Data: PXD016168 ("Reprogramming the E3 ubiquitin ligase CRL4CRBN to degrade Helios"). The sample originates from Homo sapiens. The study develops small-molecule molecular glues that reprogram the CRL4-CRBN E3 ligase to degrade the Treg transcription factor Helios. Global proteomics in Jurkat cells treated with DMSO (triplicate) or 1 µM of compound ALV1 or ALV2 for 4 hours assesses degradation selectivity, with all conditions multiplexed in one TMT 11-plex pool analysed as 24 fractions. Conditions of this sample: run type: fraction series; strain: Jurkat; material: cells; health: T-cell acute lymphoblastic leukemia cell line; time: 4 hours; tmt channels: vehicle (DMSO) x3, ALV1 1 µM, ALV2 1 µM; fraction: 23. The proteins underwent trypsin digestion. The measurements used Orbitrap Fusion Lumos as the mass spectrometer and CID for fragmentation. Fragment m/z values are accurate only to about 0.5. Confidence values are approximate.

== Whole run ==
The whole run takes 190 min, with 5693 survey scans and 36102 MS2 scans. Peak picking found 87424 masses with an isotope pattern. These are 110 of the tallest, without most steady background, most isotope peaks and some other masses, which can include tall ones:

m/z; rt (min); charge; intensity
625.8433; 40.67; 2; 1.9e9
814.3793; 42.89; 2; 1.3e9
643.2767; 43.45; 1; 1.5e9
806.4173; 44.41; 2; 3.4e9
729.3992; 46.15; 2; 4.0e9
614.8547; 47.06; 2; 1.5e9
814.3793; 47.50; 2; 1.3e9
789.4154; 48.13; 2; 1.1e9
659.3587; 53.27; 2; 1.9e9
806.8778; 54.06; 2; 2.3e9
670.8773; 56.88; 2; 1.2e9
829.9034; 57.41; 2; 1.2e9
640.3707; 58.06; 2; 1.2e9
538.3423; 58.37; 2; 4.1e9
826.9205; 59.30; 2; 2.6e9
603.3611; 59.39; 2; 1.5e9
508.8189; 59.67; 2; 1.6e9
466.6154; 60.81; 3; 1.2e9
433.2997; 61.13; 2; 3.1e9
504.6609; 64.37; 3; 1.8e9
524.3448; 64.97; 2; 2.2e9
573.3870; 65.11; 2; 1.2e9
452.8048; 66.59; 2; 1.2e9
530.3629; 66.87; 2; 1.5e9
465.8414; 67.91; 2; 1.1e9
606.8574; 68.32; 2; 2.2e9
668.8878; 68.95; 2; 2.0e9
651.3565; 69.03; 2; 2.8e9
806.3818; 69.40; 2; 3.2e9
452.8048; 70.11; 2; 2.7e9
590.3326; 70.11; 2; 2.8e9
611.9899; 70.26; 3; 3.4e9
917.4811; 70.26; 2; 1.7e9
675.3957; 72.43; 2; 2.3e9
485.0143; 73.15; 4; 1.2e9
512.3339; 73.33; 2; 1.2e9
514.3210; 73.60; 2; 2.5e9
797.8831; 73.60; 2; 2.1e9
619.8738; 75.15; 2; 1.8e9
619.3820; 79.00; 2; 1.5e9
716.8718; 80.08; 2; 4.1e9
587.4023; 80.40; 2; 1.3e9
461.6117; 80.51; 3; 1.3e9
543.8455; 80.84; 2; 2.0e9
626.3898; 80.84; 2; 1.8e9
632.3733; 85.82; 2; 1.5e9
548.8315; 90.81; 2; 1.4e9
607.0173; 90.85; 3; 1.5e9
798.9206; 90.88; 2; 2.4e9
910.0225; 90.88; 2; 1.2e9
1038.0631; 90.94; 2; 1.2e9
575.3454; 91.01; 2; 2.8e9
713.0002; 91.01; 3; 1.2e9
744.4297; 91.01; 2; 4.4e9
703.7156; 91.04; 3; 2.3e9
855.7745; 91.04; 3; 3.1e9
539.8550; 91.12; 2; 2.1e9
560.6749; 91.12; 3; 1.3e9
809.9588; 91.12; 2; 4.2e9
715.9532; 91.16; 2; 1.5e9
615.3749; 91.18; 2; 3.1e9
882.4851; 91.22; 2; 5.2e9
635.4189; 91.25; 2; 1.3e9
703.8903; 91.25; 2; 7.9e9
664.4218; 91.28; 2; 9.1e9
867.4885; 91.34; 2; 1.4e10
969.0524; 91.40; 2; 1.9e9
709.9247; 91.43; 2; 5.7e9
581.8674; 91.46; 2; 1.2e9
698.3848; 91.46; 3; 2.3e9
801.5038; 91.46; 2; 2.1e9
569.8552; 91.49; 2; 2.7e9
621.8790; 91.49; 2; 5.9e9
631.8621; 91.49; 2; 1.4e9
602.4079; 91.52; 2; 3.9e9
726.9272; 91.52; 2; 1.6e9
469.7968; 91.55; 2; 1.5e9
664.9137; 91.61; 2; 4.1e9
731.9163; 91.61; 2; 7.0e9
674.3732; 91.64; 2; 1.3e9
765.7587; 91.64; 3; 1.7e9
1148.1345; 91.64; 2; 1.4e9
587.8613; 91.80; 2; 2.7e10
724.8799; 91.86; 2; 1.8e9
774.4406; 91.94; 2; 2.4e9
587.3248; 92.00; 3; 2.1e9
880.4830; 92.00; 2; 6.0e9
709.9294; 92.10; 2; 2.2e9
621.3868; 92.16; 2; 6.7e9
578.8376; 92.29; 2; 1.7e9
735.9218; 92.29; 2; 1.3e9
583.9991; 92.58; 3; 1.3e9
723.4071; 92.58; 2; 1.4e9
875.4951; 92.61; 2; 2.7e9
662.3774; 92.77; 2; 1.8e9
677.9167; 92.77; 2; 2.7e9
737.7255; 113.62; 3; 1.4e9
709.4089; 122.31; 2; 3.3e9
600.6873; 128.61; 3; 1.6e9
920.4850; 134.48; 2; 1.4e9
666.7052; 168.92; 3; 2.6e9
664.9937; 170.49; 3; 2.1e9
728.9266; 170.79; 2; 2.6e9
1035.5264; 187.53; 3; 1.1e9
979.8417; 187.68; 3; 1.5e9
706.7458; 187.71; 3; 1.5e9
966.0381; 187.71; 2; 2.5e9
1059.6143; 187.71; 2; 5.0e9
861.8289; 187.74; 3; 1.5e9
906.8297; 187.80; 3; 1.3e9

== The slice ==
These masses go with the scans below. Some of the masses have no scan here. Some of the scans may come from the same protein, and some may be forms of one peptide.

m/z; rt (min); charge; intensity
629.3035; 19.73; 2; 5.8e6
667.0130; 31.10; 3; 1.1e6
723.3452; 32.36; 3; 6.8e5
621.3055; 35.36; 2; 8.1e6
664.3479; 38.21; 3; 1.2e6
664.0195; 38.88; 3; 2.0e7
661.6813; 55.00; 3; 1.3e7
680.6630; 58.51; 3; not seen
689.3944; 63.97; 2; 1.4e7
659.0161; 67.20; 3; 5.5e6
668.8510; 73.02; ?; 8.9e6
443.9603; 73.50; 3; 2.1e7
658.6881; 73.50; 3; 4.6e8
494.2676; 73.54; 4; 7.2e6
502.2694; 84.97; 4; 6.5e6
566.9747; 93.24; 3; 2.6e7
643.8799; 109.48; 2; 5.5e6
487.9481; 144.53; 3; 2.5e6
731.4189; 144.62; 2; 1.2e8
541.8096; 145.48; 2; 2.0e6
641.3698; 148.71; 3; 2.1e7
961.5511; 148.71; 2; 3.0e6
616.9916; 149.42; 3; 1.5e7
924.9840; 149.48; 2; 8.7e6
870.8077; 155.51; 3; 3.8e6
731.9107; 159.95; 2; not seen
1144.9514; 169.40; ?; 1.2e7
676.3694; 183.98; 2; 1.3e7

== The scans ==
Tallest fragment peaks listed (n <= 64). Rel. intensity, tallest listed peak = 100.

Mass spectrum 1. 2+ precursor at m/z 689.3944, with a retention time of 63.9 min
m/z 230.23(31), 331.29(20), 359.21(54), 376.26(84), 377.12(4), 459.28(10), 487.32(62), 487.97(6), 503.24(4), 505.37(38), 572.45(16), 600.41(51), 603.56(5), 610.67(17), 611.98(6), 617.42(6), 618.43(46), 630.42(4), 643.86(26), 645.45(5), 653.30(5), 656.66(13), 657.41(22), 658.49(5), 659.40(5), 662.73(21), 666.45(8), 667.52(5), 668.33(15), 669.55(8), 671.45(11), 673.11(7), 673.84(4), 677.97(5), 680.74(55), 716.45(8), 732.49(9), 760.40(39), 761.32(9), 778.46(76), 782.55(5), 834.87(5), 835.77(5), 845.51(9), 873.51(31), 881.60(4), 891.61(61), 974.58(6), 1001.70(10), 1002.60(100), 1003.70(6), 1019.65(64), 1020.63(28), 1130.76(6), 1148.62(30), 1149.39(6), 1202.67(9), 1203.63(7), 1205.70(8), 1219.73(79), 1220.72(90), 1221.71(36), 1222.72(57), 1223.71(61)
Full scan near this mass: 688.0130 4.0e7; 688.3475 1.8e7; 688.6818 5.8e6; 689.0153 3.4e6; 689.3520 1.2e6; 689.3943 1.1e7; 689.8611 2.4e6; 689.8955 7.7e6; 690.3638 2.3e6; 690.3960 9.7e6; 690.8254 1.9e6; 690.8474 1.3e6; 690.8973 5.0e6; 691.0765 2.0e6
Sequence: (tmt)-EQLC(cam)LEK(tmt)
Assignment confidence: very high
Labelled peaks: a(1) at 331.29 | b(1) at 359.21 | y(1) at 376.26 | y(1) iso1 at 377.12 | a(2) at 459.28 | b(2) at 487.32 | y(2) at 505.37 | a(3) at 572.45 | b(3) at 600.41 | y(3) at 618.43 | parent-H2O++ at 680.74 | a(4) at 732.49 | b(4) at 760.40 | b(4) iso1 at 761.32 | y(4) at 778.46 | a(5) at 845.51 | b(5) at 873.51 | y(5) at 891.61 | a(6) at 974.58 | y(6)-H2O at 1001.70 | b(6) at 1002.60 | b(6) iso1 at 1003.70 | y(6) at 1019.65 | y(6) iso1 at 1020.63

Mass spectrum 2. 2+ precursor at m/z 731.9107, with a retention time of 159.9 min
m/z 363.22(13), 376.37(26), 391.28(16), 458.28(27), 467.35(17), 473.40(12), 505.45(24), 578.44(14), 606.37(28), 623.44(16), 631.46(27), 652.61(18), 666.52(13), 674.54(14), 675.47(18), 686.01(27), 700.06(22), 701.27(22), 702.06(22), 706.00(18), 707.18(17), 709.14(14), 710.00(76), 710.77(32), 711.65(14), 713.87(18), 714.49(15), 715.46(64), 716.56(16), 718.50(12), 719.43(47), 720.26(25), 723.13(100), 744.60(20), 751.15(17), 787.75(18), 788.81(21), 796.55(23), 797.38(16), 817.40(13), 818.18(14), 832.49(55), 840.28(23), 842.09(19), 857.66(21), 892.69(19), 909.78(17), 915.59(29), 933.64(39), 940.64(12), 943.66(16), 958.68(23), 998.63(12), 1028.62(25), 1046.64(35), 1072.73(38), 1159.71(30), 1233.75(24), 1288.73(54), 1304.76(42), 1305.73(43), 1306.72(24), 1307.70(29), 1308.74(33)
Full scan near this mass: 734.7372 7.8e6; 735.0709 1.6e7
Sequence: (tmt)-C(cam)N(deam)TLITLIER
Assignment confidence: very high
Labelled peaks: b(3) at 606.37 | y(5) at 631.46 | b(4) at 719.43 | b(4) iso1 at 720.26 | parent-H2O++ at 723.13 | y(6) at 744.60 | b(5) at 832.49 | y(7) at 857.66 | b(6)-H2O at 915.59 | b(6) at 933.64 | y(8)-H2O at 940.64 | y(8) at 958.68 | b(7)-H2O at 1028.62 | b(7) at 1046.64 | b(8) at 1159.71 | b(9) at 1288.73

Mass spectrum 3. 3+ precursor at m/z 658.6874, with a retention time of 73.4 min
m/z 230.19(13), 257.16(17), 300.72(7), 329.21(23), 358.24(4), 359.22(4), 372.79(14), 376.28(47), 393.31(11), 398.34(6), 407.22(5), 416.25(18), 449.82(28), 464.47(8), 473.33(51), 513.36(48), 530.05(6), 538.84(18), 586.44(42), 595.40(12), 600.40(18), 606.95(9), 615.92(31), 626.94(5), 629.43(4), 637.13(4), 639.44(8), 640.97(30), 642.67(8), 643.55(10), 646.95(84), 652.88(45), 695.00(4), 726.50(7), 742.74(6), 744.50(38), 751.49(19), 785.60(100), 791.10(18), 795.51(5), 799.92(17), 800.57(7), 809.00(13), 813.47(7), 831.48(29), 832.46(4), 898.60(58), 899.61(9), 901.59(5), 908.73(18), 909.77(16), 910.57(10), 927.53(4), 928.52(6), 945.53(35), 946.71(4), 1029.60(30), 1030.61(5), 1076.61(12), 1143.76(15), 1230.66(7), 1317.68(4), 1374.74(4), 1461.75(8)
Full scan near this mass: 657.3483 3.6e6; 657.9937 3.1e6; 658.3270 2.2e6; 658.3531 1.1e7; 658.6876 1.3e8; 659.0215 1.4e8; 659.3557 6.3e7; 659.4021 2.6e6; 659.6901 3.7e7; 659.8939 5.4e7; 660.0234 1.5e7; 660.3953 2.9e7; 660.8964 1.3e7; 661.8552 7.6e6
Sequence: (tmt)-QDLAQLMNSSGSHK(tmt)
Assignment confidence: very high
Labelled peaks: y(2)++ at 257.16 | y(3)++ at 300.72 | y(4)++ or b(4)++ at 329.21 | b(1) at 358.24 | y(5)++ at 372.79 | y(1) at 376.28 | b(5)++ at 393.31 | y(6)++ at 416.25 | b(6)++ at 449.82 | y(7)-H2O++ at 464.47 | b(2) or y(7)++ at 473.33 | y(2) at 513.36 | y(8)++ at 538.84 | b(3) at 586.44 | y(9)++ at 595.40 | y(3) at 600.40 | b(9)-H2O++ at 606.95 | b(9)++ at 615.92 | a(4) at 629.43 | parent-H2O+++ at 652.88 | y(11)++ at 695.00 | y(5)-H2O at 726.50 | y(5) at 744.50 | y(12)++ at 751.49 | b(5) at 785.60 | b(13)-H2O++ at 791.10 | b(13)++ or y(13)-H2O++ at 799.92 | y(13)++ at 809.00 | y(6)-H2O at 813.47 | y(6) at 831.48 | y(6) iso1 at 832.46 | b(6) at 898.60 | b(6) iso1 at 899.61 | y(7)-H2O at 927.53 | y(7)-NH3 at 928.52 | y(7) at 945.53 | y(7) iso1 at 946.71 | b(7) at 1029.60 | b(7) iso1 at 1030.61 | y(8) at 1076.61 | b(8) at 1143.76 | b(9) at 1230.66 | b(11) at 1374.74 | b(12) at 1461.75

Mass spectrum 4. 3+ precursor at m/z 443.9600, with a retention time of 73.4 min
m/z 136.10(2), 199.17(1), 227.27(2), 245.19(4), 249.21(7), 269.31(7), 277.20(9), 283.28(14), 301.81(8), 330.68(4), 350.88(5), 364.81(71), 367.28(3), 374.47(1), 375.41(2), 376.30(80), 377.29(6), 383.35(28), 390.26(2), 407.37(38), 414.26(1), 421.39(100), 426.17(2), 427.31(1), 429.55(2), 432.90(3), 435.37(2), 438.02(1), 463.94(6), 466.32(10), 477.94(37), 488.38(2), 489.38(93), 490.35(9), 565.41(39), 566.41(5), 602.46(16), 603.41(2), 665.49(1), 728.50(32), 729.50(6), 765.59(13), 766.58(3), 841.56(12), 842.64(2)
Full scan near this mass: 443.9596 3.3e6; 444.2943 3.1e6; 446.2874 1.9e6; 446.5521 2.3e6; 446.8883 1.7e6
Sequence: (tmt)-HVVYILK(tmt)
Assignment confidence: high
Lower-ranked matches: (tmt)-HVVYLLK(tmt) - very low
Leucine and isoleucine cannot be told apart here.
Labelled peaks (first sequence): Imm-Y at 136.10 | y(2)++ at 245.19 | b(3)++ at 283.28 | y(3)++ at 301.81 | b(4)++ at 364.81 | b(1) at 367.28 | y(1) at 376.30 | y(1) iso1 at 377.29 | y(4)++ at 383.35 | b(5)++ at 421.39 | y(5)++ at 432.90 | b(2) at 466.32 | b(6)++ at 477.94 | y(2) at 489.38 | y(2) iso1 at 490.35 | b(3) at 565.41 | b(3) iso1 at 566.41 | y(3) at 602.46 | y(3) iso1 at 603.41 | b(4) at 728.50 | b(4) iso1 at 729.50 | y(4) at 765.59 | y(4) iso1 at 766.58 | b(5) at 841.56 | b(5) iso1 at 842.64

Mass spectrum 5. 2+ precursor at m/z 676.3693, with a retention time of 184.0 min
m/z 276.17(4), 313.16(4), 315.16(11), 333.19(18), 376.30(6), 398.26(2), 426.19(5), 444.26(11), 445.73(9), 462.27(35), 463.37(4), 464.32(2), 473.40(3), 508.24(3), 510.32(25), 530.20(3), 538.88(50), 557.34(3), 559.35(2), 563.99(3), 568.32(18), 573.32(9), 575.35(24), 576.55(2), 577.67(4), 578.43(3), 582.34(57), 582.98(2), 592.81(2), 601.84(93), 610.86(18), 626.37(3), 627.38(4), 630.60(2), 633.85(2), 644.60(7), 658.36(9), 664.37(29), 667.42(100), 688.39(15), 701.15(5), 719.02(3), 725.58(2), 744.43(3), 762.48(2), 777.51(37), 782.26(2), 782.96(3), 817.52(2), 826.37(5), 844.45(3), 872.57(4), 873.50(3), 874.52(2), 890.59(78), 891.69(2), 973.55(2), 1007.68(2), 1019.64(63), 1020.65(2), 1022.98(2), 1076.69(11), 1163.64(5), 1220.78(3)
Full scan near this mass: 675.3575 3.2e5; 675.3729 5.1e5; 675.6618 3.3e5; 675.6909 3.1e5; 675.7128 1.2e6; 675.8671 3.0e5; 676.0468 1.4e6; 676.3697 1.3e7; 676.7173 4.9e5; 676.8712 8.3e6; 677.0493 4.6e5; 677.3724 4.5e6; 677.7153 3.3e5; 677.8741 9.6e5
Sequence: (tmt)-DYGVLLEGSGL
Assignment confidence: very high
Labelled peaks: y(3) at 276.17 | y(4)-H2O at 315.16 | y(4) at 333.19 | y(5)-H2O at 444.26 | y(5) at 462.27 | y(5) iso1 at 463.37 | b(2) at 508.24 | y(6)-H2O at 557.34 | y(6) at 575.35 | y(6) iso1 at 576.55 | b(4) at 664.37 | parent-H2O++ at 667.42 | y(7) at 688.39 | b(5) at 777.51 | y(9) at 844.45 | b(6)-H2O at 872.57 | b(6) at 890.59 | b(6) iso1 at 891.69 | y(10) at 1007.68 | b(7) at 1019.64 | b(7) iso1 at 1020.65 | b(8) at 1076.69 | b(9) at 1163.64 | b(10) at 1220.78

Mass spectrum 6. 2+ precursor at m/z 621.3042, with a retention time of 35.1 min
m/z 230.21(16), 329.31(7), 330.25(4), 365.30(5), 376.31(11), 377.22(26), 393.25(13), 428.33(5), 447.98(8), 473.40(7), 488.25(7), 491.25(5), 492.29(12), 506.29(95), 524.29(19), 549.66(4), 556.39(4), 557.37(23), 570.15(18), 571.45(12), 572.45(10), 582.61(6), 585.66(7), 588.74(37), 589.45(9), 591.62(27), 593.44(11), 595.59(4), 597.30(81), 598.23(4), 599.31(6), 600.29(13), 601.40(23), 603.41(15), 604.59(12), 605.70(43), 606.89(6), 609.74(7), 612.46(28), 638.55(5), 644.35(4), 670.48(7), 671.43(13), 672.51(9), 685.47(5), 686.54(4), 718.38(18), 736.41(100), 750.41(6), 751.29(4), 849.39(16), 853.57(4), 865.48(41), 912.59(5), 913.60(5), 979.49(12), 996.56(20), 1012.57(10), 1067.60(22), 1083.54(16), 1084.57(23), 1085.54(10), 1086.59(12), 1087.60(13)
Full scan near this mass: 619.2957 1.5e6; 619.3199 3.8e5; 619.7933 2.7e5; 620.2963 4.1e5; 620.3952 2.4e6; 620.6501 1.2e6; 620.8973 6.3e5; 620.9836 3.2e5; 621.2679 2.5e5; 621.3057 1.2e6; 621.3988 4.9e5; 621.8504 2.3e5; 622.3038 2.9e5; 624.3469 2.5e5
Sequence: (tmt)-YVEDEMAR
Assignment confidence: very high
Labelled peaks: a(1) at 365.30 | y(3) at 377.22 | b(1) at 393.25 | y(4)-H2O at 488.25 | b(2) at 492.29 | y(4) at 506.29 | a(3) at 593.44 | b(3)-H2O at 603.41 | parent-H2O++ at 612.46 | b(4)-H2O at 718.38 | b(4) at 736.41 | y(6) at 750.41 | y(6) iso1 at 751.29 | y(7) at 849.39 | b(5) at 865.48 | b(6) at 996.56 | b(7) at 1067.60

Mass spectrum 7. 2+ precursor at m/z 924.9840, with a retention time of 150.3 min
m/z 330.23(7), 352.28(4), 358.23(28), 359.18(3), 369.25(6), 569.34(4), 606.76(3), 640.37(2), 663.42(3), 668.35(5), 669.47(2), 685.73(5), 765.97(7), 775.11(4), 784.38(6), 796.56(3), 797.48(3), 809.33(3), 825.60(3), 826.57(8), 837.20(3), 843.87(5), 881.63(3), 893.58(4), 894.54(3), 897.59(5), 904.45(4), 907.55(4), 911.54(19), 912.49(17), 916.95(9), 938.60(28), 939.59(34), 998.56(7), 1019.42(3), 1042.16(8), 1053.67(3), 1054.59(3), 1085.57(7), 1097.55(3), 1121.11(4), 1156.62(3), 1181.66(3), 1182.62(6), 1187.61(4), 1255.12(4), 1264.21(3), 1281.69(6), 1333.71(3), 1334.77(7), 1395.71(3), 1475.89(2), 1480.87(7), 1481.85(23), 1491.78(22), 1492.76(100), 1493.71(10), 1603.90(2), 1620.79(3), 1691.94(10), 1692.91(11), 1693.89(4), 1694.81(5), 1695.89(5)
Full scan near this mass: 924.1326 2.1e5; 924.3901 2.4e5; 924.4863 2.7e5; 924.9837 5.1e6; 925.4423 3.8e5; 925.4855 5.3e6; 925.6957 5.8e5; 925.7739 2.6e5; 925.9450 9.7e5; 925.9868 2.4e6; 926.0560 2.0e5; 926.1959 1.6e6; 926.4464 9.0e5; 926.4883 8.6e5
Sequence: (tmt)-QPNVQDFQFFPPR
Assignment confidence: very high
Labelled peaks: a(1) at 330.23 | y(3)-NH3 at 352.28 | b(1) at 358.23 | b(1) iso1 at 359.18 | y(3) at 369.25 | b(3) at 569.34 | a(4) at 640.37 | y(5) at 663.42 | b(4) at 668.35 | b(4) iso1 at 669.47 | b(5) at 796.56 | b(6)-H2O at 893.58 | b(6) at 911.54 | parent-NH3++ at 916.95 | y(7) at 938.60 | y(8) at 1053.67 | y(8) iso1 at 1054.59 | y(9) at 1181.66 | b(9) at 1333.71 | b(10) at 1480.87 | y(12) at 1491.78

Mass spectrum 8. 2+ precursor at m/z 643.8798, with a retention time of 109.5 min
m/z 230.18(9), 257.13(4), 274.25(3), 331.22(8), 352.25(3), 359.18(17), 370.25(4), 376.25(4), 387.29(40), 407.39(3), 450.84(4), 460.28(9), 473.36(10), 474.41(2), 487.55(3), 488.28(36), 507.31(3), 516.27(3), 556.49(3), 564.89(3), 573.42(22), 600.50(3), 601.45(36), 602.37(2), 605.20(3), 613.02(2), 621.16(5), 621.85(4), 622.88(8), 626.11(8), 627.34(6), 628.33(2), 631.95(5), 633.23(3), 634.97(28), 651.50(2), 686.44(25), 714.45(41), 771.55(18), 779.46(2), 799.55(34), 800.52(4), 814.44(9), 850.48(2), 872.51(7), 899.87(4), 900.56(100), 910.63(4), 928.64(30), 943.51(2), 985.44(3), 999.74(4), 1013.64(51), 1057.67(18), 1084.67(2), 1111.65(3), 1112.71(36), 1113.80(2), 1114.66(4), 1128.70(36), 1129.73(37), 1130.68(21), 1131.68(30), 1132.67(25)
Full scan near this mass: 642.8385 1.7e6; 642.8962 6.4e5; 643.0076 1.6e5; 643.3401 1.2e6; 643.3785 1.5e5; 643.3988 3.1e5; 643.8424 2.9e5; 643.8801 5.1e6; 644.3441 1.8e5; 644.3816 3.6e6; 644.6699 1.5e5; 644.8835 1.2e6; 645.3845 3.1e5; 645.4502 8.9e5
Sequence: (tmt)-EELIGELVR
Assignment confidence: very high
Labelled peaks: y(2)-NH3 at 257.13 | y(2) at 274.25 | a(1) at 331.22 | b(1) at 359.18 | y(3)-NH3 at 370.25 | y(3) at 387.29 | a(2) at 460.28 | b(2) at 488.28 | y(5) or a(3) at 573.42 | b(3) at 601.45 | b(3) iso1 at 602.37 | parent-H2O++ at 634.97 | y(6) at 686.44 | b(4) at 714.45 | b(5) at 771.55 | y(7) at 799.55 | y(7) iso1 at 800.52 | b(6) at 900.56 | y(8)-H2O at 910.63 | y(8) at 928.64 | b(7) at 1013.64 | a(8) at 1084.67 | b(8) at 1112.71 | b(8) iso1 at 1113.80

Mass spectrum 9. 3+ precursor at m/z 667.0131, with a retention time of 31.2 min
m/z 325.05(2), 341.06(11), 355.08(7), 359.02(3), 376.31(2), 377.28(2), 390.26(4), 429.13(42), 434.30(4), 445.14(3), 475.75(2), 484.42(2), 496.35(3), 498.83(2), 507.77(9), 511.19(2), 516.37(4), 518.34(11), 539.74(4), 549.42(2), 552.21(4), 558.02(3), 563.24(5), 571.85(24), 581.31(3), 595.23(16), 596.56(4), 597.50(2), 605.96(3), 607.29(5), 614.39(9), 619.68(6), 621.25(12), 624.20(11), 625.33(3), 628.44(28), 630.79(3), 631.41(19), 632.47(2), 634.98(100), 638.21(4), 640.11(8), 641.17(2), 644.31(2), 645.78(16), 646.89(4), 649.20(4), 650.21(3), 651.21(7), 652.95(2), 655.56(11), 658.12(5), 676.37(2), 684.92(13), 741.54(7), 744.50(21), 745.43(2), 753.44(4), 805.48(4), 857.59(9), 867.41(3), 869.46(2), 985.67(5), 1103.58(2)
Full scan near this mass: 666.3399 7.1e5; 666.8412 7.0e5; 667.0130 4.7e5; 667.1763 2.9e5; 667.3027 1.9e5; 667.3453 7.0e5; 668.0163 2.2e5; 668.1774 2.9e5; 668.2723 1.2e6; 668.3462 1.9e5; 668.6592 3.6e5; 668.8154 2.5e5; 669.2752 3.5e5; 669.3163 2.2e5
Sequence: (tmt)-EHEQNM(ox)QLLLQQSR
Assignment confidence: very high
Labelled peaks: y(3) at 390.26 | y(7)++ at 429.13 | b(5)++ at 434.30 | b(2) at 496.35 | b(6)++ at 507.77 | y(4) at 518.34 | b(7)++ at 571.85 | b(3)-H2O at 607.29 | y(5)-NH3 at 614.39 | y(10)++ at 624.20 | b(8)++ at 628.44 | y(5) at 631.41 | y(5) iso1 at 632.47 | b(9)++ at 684.92 | b(10)++ at 741.54 | y(6) at 744.50 | y(6) iso1 at 745.43 | b(4) at 753.44 | b(11)++ at 805.48 | y(7) at 857.59 | b(5) at 867.41 | b(12)++ at 869.46 | y(8) at 985.67

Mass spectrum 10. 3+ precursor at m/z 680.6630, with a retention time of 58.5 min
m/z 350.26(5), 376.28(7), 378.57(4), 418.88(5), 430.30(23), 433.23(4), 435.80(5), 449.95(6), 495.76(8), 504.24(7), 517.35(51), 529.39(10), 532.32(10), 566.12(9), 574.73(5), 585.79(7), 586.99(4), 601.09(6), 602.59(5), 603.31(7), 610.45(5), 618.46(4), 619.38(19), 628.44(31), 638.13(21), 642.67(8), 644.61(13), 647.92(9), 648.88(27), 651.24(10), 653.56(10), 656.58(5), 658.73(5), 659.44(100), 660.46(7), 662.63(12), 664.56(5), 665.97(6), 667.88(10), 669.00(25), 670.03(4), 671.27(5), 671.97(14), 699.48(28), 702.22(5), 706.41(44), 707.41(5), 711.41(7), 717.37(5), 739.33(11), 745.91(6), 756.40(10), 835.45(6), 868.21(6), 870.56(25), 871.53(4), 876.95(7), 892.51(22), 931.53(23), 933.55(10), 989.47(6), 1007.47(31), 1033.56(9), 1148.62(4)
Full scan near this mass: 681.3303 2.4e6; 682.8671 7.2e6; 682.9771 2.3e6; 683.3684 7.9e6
Sequence: (tmt)-AVEVAGNYDGESSDELR
Assignment confidence: very high
Labelled peaks: y(9)++ at 504.24 | b(8)++ at 517.35 | b(3) at 529.39 | y(4) at 532.32 | b(9)-H2O++ at 566.12 | y(10)++ at 585.79 | b(4)-H2O at 610.45 | y(5) at 619.38 | b(4) at 628.44 | y(11)++ at 642.67 | b(11)++ at 667.88 | y(12)++ at 671.27 | b(5) at 699.48 | y(6) at 706.41 | y(6) iso1 at 707.41 | b(12)++ at 711.41 | b(13)-H2O++ at 745.91 | y(14)++ or b(6) at 756.40 | y(7) at 835.45 | b(7) or y(16)++ at 870.56 | b(15)++ at 876.95 | y(8) at 892.51 | b(16)++ at 933.55 | y(9)-H2O at 989.47 | y(9) at 1007.47 | b(8) at 1033.56 | b(9) at 1148.62

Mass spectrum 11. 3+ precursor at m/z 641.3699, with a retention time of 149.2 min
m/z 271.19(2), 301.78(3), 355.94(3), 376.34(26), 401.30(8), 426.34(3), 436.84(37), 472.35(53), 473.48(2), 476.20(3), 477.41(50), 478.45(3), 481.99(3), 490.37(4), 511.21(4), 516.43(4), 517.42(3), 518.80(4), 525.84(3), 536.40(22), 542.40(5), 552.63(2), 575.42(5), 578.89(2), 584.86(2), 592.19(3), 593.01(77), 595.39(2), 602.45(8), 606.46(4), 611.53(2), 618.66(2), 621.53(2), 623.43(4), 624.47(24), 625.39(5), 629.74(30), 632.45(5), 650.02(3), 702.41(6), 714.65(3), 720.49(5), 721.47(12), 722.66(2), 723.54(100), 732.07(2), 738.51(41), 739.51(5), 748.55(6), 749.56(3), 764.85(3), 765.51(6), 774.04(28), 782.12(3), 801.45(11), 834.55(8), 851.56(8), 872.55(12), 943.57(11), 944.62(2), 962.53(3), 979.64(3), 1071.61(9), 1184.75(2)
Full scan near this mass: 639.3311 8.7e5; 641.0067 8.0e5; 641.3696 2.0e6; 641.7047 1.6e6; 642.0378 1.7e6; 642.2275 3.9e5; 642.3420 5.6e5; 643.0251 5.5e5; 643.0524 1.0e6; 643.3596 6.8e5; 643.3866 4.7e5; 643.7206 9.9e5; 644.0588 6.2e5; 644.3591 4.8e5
Sequence: (tmt)-QALC(cam)VAAQLNFTK(tmt)
Assignment confidence: very high
Labelled peaks: y(1) at 376.34 | a(2) at 401.30 | y(5)++ at 426.34 | b(6)++ at 436.84 | b(7)++ at 472.35 | y(2) at 477.41 | y(2) iso1 at 478.45 | y(6)++ at 490.37 | y(7)++ at 525.84 | b(8)++ at 536.40 | b(3) at 542.40 | b(9)++ at 593.01 | y(3)-H2O at 606.46 | y(3) at 624.47 | y(3) iso1 at 625.39 | b(10)++ at 650.02 | b(4) at 702.41 | y(4)-H2O at 720.49 | y(4)-NH3 at 721.47 | y(4)-NH3 iso1 at 722.66 | b(11)++ at 723.54 | y(4) at 738.51 | y(4) iso1 at 739.51 | b(12)++ or y(12)-H2O++ at 774.04 | b(5) at 801.45 | y(5)-NH3 at 834.55 | y(5) at 851.56 | b(6) at 872.55 | b(7) at 943.57 | b(7) iso1 at 944.62 | y(6) at 979.64 | b(8) at 1071.61 | b(9) at 1184.75

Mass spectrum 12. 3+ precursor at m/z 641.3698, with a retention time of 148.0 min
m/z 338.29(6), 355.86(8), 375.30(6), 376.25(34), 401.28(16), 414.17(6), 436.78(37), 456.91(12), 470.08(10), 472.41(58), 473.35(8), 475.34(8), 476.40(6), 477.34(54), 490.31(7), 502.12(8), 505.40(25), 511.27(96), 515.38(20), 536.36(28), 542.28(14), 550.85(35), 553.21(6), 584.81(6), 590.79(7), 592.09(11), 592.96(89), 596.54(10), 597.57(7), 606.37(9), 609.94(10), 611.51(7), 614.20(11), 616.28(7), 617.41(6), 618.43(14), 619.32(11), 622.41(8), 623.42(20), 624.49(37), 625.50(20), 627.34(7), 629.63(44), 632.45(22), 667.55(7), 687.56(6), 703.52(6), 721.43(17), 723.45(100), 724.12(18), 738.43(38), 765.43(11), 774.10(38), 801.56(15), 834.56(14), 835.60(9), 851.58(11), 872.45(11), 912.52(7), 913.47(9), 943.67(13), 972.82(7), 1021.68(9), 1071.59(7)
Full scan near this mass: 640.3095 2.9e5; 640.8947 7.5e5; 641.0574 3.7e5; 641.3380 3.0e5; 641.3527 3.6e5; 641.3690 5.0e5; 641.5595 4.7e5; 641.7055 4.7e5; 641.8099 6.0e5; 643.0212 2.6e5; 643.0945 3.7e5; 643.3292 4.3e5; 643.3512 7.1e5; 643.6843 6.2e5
Same precursor as scan 11. The peaks in common include scan 11's b(9)++, b(11)++, y(1), y(2), y(3), y(4), y(5) and y(6)++.
Sequence: (tmt)-QALC(cam)VAAQLNFTK(tmt)
Assignment confidence: very high
Labelled peaks: y(1) at 376.25 | a(2) or b(5)++ at 401.28 | b(6)++ at 436.78 | b(7)++ at 472.41 | y(2) at 477.34 | y(6)++ at 490.31 | b(8)++ at 536.36 | b(3) at 542.28 | b(9)++ at 592.96 | y(3)-H2O at 606.37 | y(3) at 624.49 | y(3) iso1 at 625.50 | y(4)-NH3 at 721.43 | b(11)++ at 723.45 | y(4) at 738.43 | b(12)++ at 774.10 | b(5) at 801.56 | y(5)-NH3 at 834.56 | y(5)-NH3 iso1 at 835.60 | y(5) at 851.58 | b(6) at 872.45 | b(7) at 943.67 | b(8) at 1071.59

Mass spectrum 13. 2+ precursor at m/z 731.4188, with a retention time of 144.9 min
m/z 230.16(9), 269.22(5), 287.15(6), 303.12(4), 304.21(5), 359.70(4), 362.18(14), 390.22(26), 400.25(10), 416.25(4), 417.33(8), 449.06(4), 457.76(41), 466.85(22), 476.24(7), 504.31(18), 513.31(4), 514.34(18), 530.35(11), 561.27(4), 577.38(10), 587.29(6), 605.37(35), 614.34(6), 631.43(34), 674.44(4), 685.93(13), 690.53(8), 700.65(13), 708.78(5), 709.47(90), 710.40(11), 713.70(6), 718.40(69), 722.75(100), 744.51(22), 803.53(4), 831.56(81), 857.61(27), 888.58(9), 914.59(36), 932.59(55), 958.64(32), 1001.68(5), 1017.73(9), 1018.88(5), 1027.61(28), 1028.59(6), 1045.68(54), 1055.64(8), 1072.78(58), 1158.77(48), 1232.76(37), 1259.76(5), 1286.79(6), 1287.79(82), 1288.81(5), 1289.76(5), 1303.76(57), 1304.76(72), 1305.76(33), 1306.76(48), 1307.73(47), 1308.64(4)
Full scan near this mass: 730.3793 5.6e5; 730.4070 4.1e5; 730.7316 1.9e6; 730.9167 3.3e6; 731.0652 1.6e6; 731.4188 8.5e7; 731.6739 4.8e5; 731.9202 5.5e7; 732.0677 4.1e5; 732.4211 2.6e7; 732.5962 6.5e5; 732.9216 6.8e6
Relative to scan 2, this peptide measures about 0.98 Da lighter. Shared peaks include that scan's y(5), y(6), y(7) and y(8).
Sequence: (tmt)-C(cam)NTLITLIER
Assignment confidence: very high
Labelled peaks: y(2)-NH3 at 287.15 | y(2) at 304.21 | a(1) at 362.18 | b(1) at 390.22 | y(3)-NH3 at 400.25 | y(3) at 417.33 | a(2) at 476.24 | b(2) at 504.31 | y(4)-NH3 at 513.31 | y(4) at 530.35 | a(3) at 577.38 | b(3)-H2O at 587.29 | b(3) at 605.37 | y(5)-NH3 at 614.34 | y(5) at 631.43 | a(4) at 690.53 | b(4) at 718.40 | parent-H2O++ at 722.75 | y(6) at 744.51 | a(5) at 803.53 | b(5) at 831.56 | y(7) at 857.61 | b(6)-H2O at 914.59 | b(6) at 932.59 | y(8) at 958.64 | a(7) at 1017.73 | b(7)-H2O at 1027.61 | b(7) at 1045.68 | y(9)-NH3 at 1055.64 | y(9) at 1072.78 | b(8) at 1158.77 | a(9) at 1259.76 | b(9) at 1287.79 | b(9) iso1 at 1288.81

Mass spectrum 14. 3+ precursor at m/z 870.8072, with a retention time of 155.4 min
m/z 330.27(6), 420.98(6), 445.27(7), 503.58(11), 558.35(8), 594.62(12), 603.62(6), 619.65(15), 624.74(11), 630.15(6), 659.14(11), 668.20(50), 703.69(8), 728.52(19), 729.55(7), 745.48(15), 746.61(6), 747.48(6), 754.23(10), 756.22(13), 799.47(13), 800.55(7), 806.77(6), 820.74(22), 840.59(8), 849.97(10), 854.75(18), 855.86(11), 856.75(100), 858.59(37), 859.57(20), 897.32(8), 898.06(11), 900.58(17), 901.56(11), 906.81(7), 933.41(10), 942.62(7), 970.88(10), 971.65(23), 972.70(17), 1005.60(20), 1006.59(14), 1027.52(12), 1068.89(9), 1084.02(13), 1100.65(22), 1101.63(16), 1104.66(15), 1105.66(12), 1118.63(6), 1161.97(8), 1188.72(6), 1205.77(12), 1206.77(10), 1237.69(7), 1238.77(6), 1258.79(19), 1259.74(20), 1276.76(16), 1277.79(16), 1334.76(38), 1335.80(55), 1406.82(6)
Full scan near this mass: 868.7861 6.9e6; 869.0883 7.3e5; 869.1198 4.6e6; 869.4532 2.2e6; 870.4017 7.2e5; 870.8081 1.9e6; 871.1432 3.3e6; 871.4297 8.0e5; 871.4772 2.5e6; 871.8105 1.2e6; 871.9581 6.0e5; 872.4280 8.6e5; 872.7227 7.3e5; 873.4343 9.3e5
Sequence: (tmt)-IS(fo)GETIFVTAPHEATAGIIGVNR
Assignment confidence: low
Lower-ranked matches: (tmt)-ISGET(fo)IFVTAPHEATAGIIGVNR - very low
Too few site-determining ions to place the modification firmly.
Labelled peaks (first sequence): y(4) at 445.27 | y(5) at 558.35 | y(12)++ at 619.65 | y(13)-H2O++ at 659.14 | y(13)++ at 668.20 | y(14)++ at 703.69 | y(7) at 728.52 | y(7) iso1 at 729.55 | b(5) at 745.48 | b(5) iso1 at 746.61 | y(15)++ at 754.23 | b(12)++ at 756.22 | y(8) at 799.47 | y(8) iso1 at 800.55 | b(13)++ at 820.74 | b(6)-H2O at 840.59 | b(6) at 858.59 | b(6) iso1 at 859.57 | y(9) at 900.58 | y(9) iso1 at 901.56 | b(15)++ at 906.81 | b(17)++ at 970.88 | y(10) at 971.65 | y(10) iso1 at 972.70 | b(7) at 1005.60 | b(7) iso1 at 1006.59 | b(18)++ at 1027.52 | b(19)++ at 1084.02 | y(11) at 1100.65 | y(11) iso1 at 1101.63 | b(8) at 1104.66 | b(8) iso1 at 1105.66 | b(21)++ at 1161.97 | b(9)-NH3 at 1188.72 | b(9) at 1205.77 | b(9) iso1 at 1206.77 | y(12) at 1237.69 | y(12) iso1 at 1238.77 | b(10)-H2O at 1258.79 | b(10) at 1276.76 | y(13) at 1334.76

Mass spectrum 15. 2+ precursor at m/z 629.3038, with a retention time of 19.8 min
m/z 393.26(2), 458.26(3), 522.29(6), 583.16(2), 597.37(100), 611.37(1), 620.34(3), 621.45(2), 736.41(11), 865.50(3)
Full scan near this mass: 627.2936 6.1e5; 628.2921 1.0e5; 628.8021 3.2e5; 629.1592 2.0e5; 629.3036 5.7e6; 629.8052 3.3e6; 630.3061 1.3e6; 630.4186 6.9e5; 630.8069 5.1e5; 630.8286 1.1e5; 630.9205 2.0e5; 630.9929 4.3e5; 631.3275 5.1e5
Sequence: (tmt)-YVEDEM(ox)AR
Assignment confidence: very high
Labelled peaks: y(4) at 522.29 | b(4) at 736.41

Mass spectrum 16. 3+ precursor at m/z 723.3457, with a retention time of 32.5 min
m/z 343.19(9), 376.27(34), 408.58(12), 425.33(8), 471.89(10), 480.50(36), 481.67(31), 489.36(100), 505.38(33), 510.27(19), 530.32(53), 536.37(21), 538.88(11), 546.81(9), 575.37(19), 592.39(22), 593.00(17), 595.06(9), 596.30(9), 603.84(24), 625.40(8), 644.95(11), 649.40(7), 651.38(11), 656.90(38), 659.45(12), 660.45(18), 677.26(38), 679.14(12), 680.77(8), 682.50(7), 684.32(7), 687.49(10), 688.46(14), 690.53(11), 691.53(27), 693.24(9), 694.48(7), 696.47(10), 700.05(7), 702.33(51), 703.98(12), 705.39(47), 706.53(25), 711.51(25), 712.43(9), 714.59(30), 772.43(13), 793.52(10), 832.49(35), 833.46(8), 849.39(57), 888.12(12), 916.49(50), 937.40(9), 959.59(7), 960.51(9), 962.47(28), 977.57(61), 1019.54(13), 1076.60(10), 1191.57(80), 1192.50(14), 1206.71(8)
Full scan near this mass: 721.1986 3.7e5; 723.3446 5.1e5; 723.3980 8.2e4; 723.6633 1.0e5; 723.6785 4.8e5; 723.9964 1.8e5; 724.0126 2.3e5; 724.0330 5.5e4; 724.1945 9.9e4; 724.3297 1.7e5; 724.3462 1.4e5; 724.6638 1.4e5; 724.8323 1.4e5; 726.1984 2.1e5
Sequence: (tmt)-GDC(cam)SAELGGDPSSNSEK(tmt)
Assignment confidence: very high
Labelled peaks: y(1) at 376.27 | b(6)++ at 425.33 | y(7)++ at 489.36 | y(2) at 505.38 | b(8)++ at 510.27 | b(9)++ at 538.88 | y(8)++ at 546.81 | y(9)++ or y(3)-NH3 at 575.37 | y(3) at 592.39 | y(10)++ at 603.84 | b(11)++ at 644.95 | b(4) at 649.40 | y(11)-H2O++ at 651.38 | y(11)++ at 660.45 | b(12)++ or y(4)-H2O at 688.46 | b(5)-H2O at 702.33 | y(5) at 793.52 | b(15)++ at 832.49 | b(6) at 849.39 | b(16)-H2O++ at 888.12 | y(7)-H2O at 959.59 | y(7)-NH3 at 960.51 | b(7) at 962.47 | y(7) at 977.57 | b(8) at 1019.54 | b(9) at 1076.60 | b(10) at 1191.57 | b(10) iso1 at 1192.50 | y(10) at 1206.71

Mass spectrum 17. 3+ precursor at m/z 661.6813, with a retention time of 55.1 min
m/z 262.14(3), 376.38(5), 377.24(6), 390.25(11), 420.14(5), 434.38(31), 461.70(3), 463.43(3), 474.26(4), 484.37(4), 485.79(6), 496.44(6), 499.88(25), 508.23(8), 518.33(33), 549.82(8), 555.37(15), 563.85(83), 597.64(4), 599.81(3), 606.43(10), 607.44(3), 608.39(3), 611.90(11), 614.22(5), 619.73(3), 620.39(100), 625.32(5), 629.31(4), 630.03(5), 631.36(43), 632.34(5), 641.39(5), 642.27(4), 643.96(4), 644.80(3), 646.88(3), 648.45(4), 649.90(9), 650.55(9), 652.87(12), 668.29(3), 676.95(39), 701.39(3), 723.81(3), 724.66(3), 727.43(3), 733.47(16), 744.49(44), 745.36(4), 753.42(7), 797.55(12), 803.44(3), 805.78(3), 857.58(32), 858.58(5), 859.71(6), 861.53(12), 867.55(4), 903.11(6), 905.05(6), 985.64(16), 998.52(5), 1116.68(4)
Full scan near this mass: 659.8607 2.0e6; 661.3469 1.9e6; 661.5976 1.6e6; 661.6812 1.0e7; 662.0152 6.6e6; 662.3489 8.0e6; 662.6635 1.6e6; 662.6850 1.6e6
Against scan 9, this peptide measures about 16.00 Da lighter. Shared peaks include scan 9's b(5), b(5)++, y(3), y(4), y(5), y(6), y(7) and y(8). Moved by the same mass, divided by the ion's charge: scan 9's b(6)++ to 499.88, b(7)++ to 563.85, b(8)++ to 620.39, b(9)++ to 676.95, b(10)++ to 733.47.
Sequence: (tmt)-EHEQNMQLLLQQSR
Assignment confidence: very high
Labelled peaks: y(2) at 262.14 | b(4)++ at 377.24 | y(3) at 390.25 | b(5)++ at 434.38 | b(2) at 496.44 | b(6)++ at 499.88 | y(4) at 518.33 | y(9)-H2O++ at 549.82 | b(7)++ at 563.85 | b(8)++ at 620.39 | b(3) at 625.32 | y(5) at 631.36 | y(5) iso1 at 632.34 | b(9)++ at 676.95 | y(6)-NH3 at 727.43 | b(10)++ at 733.47 | y(6) at 744.49 | y(6) iso1 at 745.36 | b(4) at 753.42 | b(11)++ at 797.55 | y(7) at 857.58 | y(7) iso1 at 858.58 | b(12)++ at 861.53 | b(5) at 867.55 | b(13)++ at 905.05 | y(8) at 985.64 | b(6) at 998.52 | y(9) at 1116.68

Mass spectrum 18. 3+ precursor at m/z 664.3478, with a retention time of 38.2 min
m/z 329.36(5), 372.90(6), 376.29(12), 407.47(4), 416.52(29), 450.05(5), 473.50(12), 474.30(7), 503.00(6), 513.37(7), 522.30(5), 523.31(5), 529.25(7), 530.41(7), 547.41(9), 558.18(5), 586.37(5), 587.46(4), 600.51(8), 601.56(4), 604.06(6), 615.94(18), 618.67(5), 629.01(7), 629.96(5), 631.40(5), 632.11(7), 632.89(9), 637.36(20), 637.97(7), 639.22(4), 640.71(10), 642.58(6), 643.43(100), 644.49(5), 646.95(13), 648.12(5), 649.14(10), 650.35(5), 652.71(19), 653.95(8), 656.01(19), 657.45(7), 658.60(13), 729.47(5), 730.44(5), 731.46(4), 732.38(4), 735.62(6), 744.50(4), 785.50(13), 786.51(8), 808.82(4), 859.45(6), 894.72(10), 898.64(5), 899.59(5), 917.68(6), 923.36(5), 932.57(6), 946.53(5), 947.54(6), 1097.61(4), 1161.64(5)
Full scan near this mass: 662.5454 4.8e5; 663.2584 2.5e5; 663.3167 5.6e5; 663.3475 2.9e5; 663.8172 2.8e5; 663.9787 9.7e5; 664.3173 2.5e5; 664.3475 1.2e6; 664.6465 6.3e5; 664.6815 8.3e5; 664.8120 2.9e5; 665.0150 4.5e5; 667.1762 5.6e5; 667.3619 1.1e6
Relative to scan 3, the neutral mass is about 16.98 Da heavier. Recurring here: that scan's b(3), b(5), b(6), y(1), y(2), y(3), y(5) and y(6)++. Moved by the same mass, divided by the ion's charge: that scan's y(8)++ to 547.41.
Sequence: (tmt)-QDLAQLM(ox)N(deam)SSGSHK(tmt)
Assignment confidence: high
Labelled peaks: y(1) at 376.29 | y(6)++ at 416.52 | y(2) at 513.37 | b(7)++ at 523.31 | y(8)++ at 547.41 | b(3) at 586.37 | y(3) at 600.51 | y(3) iso1 at 601.56 | parent-H2O+++ at 658.60 | y(5) at 744.50 | b(5) at 785.50 | b(5) iso1 at 786.51 | b(6) at 898.64 | y(7) at 946.53

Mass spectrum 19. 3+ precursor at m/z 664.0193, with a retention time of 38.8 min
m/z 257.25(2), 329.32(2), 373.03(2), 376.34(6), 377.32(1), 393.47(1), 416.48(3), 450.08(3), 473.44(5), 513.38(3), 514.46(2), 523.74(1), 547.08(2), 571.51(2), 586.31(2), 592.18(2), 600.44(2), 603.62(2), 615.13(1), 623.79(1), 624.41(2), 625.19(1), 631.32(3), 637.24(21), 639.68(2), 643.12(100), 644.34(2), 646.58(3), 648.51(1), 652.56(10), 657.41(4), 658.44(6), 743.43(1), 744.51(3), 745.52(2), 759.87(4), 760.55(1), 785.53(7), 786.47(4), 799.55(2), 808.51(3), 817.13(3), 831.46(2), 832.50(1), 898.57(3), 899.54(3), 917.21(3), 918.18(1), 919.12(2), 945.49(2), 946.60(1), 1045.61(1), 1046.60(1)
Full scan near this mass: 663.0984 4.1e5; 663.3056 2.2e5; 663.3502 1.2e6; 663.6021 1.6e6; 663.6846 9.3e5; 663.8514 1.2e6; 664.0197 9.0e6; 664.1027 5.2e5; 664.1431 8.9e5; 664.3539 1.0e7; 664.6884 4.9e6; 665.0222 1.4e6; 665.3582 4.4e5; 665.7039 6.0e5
Relative to scan 18, the neutral mass is about 0.99 Da lighter. Recurring here: scan 18's b(3), b(5), b(6), y(1), y(2) and y(5).
Sequence: (tmt)-QDLAQLM(ox)NSSGSHK(tmt)
Assignment confidence: very high
Labelled peaks: y(1) at 376.34 | y(1) iso1 at 377.32 | y(2) at 513.38 | b(3) at 586.31 | y(5) at 744.51 | y(5) iso1 at 745.52 | b(5) at 785.53 | b(5) iso1 at 786.47 | y(13)++ at 817.13 | y(6) at 831.46 | y(6) iso1 at 832.50 | b(6) at 898.57 | y(7) at 945.49 | y(7) iso1 at 946.60 | b(7) at 1045.61

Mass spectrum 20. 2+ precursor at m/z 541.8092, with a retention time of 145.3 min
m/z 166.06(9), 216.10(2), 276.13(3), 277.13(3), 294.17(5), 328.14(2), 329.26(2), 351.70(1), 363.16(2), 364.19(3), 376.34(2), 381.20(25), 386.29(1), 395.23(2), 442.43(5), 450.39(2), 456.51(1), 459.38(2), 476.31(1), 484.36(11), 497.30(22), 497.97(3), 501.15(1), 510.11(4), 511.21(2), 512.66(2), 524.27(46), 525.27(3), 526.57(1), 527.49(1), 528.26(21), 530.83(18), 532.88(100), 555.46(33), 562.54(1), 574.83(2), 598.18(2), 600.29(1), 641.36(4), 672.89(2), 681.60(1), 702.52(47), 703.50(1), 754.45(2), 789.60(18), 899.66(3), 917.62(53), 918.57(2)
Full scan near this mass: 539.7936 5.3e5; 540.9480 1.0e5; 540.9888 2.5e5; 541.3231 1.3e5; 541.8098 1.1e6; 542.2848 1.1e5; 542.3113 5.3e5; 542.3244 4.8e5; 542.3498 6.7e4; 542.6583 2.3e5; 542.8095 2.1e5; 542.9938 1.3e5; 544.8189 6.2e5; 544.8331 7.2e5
Sequence: (tmt)-VLIFSQM(ox)
Assignment confidence: moderate
Lower-ranked matches: (tmt)-VLLFSQM(ox) - very low
Leucine and isoleucine cannot be told apart here.
Labelled peaks (first sequence): y(1) at 166.06 | y(2)-H2O at 276.13 | y(2)-NH3 at 277.13 | y(2) at 294.17 | b(1) at 329.26 | y(3)-H2O at 363.16 | y(3)-NH3 at 364.19 | y(3) at 381.20 | b(2) at 442.43 | y(4) at 528.26 | parent-H2O++ at 532.88 | b(3) at 555.46 | y(5) at 641.36 | b(4) at 702.52 | b(4) iso1 at 703.50 | b(5) at 789.60 | b(6)-H2O at 899.66 | b(6) at 917.62 | b(6) iso1 at 918.57

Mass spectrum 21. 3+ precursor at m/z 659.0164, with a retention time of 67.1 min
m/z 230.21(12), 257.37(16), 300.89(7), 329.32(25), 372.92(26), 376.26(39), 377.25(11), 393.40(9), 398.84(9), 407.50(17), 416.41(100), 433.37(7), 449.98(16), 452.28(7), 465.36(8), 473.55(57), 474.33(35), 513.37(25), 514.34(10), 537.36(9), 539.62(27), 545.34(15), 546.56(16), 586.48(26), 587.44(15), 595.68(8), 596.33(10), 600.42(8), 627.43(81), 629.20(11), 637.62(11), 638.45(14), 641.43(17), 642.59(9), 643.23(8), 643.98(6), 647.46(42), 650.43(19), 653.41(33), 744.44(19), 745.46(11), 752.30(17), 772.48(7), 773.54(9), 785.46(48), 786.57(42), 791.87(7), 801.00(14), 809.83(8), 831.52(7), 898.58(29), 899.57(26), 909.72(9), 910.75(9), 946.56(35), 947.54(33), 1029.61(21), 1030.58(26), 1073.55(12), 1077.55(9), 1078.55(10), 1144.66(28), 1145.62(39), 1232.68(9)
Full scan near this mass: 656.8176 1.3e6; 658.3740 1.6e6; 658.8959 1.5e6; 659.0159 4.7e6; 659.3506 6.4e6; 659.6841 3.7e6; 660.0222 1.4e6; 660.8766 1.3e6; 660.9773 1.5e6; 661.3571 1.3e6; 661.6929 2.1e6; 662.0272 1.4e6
Against scan 3, the neutral mass is about 0.99 Da heavier. Shared peaks include that scan's y(2)++, y(3), y(3)++, y(5), y(5)++, y(6), y(6)++ and y(9)++.
Sequence: (tmt)-QDLAQLMN(deam)SSGSHK(tmt)
Assignment confidence: very high
Labelled peaks: y(2)++ at 257.37 | y(3)++ at 300.89 | y(4)++ or b(4)++ at 329.32 | y(5)++ at 372.92 | y(1) at 376.26 | y(1) iso1 at 377.25 | b(5)++ at 393.40 | y(6)++ at 416.41 | b(6)++ at 449.98 | y(7)++ at 473.55 | y(2) at 513.37 | y(2) iso1 at 514.34 | y(8)++ at 539.62 | b(3) at 586.48 | y(9)++ at 595.68 | y(3) at 600.42 | parent-H2O+++ at 653.41 | y(5) at 744.44 | y(5) iso1 at 745.46 | y(12)++ at 752.30 | b(5) at 785.46 | y(13)++ at 809.83 | y(6) at 831.52 | b(6) at 898.58 | y(7) at 946.56 | b(7) at 1029.61 | y(8) at 1077.55 | b(8) at 1144.66

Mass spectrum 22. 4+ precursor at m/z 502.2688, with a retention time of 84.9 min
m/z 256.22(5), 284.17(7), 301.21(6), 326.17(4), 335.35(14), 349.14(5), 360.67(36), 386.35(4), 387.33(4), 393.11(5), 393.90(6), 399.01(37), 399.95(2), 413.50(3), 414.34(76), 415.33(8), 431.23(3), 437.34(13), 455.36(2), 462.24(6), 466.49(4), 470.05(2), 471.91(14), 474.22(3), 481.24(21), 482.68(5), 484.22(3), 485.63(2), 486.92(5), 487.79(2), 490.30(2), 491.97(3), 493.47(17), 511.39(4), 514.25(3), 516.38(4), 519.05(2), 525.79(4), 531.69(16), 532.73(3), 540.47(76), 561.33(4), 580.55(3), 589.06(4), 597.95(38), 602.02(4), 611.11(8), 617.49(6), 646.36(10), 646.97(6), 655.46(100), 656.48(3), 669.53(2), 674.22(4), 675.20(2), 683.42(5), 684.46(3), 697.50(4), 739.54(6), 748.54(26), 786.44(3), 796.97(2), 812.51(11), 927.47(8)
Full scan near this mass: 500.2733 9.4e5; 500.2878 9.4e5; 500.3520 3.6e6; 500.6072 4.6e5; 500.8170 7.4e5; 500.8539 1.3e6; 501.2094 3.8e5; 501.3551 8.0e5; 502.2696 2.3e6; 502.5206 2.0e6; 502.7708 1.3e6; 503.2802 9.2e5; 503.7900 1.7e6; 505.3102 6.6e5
Sequence: (tmt)-ALPWDDHRPQVTWR
Assignment confidence: very high
Labelled peaks: b(1) at 301.21 | y(8)+++ at 360.67 | a(2) at 386.35 | y(9)+++ at 399.01 | b(2) at 414.34 | b(2) iso1 at 415.33 | y(10)+++ at 437.34 | y(3) at 462.24 | y(7)++ at 471.91 | y(11)-H2O+++ or b(3)-H2O at 493.47 | b(3) at 511.39 | y(8)++ at 540.47 | y(4) at 561.33 | y(9)++ at 597.95 | y(10)-H2O++ at 646.36 | y(10)++ at 655.46 | b(4) at 697.50 | y(11)++ at 748.54 | y(6) at 786.44 | y(12)++ at 796.97 | b(5) at 812.51 | b(6) at 927.47

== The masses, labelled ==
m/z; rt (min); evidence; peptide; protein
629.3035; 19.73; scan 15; (tmt)-YVEDEM(ox)AR; SMCHD1
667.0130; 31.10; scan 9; (tmt)-EHEQNM(ox)QLLLQQSR; KIF7
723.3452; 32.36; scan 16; (tmt)-GDC(cam)SAELGGDPSSNSEK(tmt); RLF
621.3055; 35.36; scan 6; (tmt)-YVEDEMAR; SMCHD1
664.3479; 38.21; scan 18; (tmt)-QDLAQLM(ox)N(deam)SSGSHK(tmt); COPS4
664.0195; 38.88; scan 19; (tmt)-QDLAQLM(ox)NSSGSHK(tmt); COPS4
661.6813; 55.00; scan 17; (tmt)-EHEQNMQLLLQQSR; KIF7
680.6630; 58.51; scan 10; (tmt)-AVEVAGNYDGESSDELR; ATM
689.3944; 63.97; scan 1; (tmt)-EQLC(cam)LEK(tmt); RLF
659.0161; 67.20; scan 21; (tmt)-QDLAQLMN(deam)SSGSHK(tmt); COPS4
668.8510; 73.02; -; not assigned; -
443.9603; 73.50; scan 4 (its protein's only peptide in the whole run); (tmt)-HVVYILK(tmt); ATAT1 (or a close relative) (rests on one peptide)
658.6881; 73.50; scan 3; (tmt)-QDLAQLMNSSGSHK(tmt); COPS4
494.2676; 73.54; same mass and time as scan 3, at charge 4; (tmt)-QDLAQLMNSSGSHK(tmt); COPS4
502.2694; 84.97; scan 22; (tmt)-ALPWDDHRPQVTWR; ELP1
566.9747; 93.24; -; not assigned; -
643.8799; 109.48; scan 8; (tmt)-EELIGELVR; KIF7
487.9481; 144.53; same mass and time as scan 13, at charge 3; (tmt)-C(cam)NTLITLIER; SMARCA5
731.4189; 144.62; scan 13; (tmt)-C(cam)NTLITLIER; SMARCA5
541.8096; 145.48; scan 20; (tmt)-VLIFSQM(ox) (I or L uncertain); SMARCA5 (or a close relative)
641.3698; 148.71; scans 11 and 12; (tmt)-QALC(cam)VAAQLNFTK(tmt); ELP1
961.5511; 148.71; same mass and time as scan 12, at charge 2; (tmt)-QALC(cam)VAAQLNFTK(tmt); ELP1
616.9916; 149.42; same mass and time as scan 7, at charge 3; (tmt)-QPNVQDFQFFPPR; SMARCA5 (or a close relative)
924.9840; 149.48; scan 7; (tmt)-QPNVQDFQFFPPR; SMARCA5 (or a close relative)
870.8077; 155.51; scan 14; (tmt)-IS(fo)GETIFVTAPHEATAGIIGVNR (site uncertain); CLTC
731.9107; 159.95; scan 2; (tmt)-C(cam)N(deam)TLITLIER; SMARCA5
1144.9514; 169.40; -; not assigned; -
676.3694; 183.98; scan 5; (tmt)-DYGVLLEGSGL; PRDX3

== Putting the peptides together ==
- Scans 1 and 16: 2 peptides of Zinc finger protein Rlf (RLF, Q13129). These scans cover residues 1225-1241 and 1340-1346 of its 1914 residues.
- Scans 2, 7, 13 and 20: 3 peptides of SWI/SNF-related matrix-associated actin-dependent regulator of chromatin subfamily A member 5 (SMARCA5, O60264). These scans cover residues 502-508, 768-780 and 1001-1010 of its 1052 residues. 2 of the peptides could also come from a close relative.
- Scans 8, 9 and 17: 2 peptides of Kinesin-like protein KIF7 (KIF7, Q2M1P5). These scans cover residues 721-729 and 1159-1172 of its 1343 residues.
- Scans 11, 12 and 22: 2 peptides of Elongator complex protein 1 (ELP1, O95163). These scans cover residues 188-201 and 1030-1042 of its 1332 residues.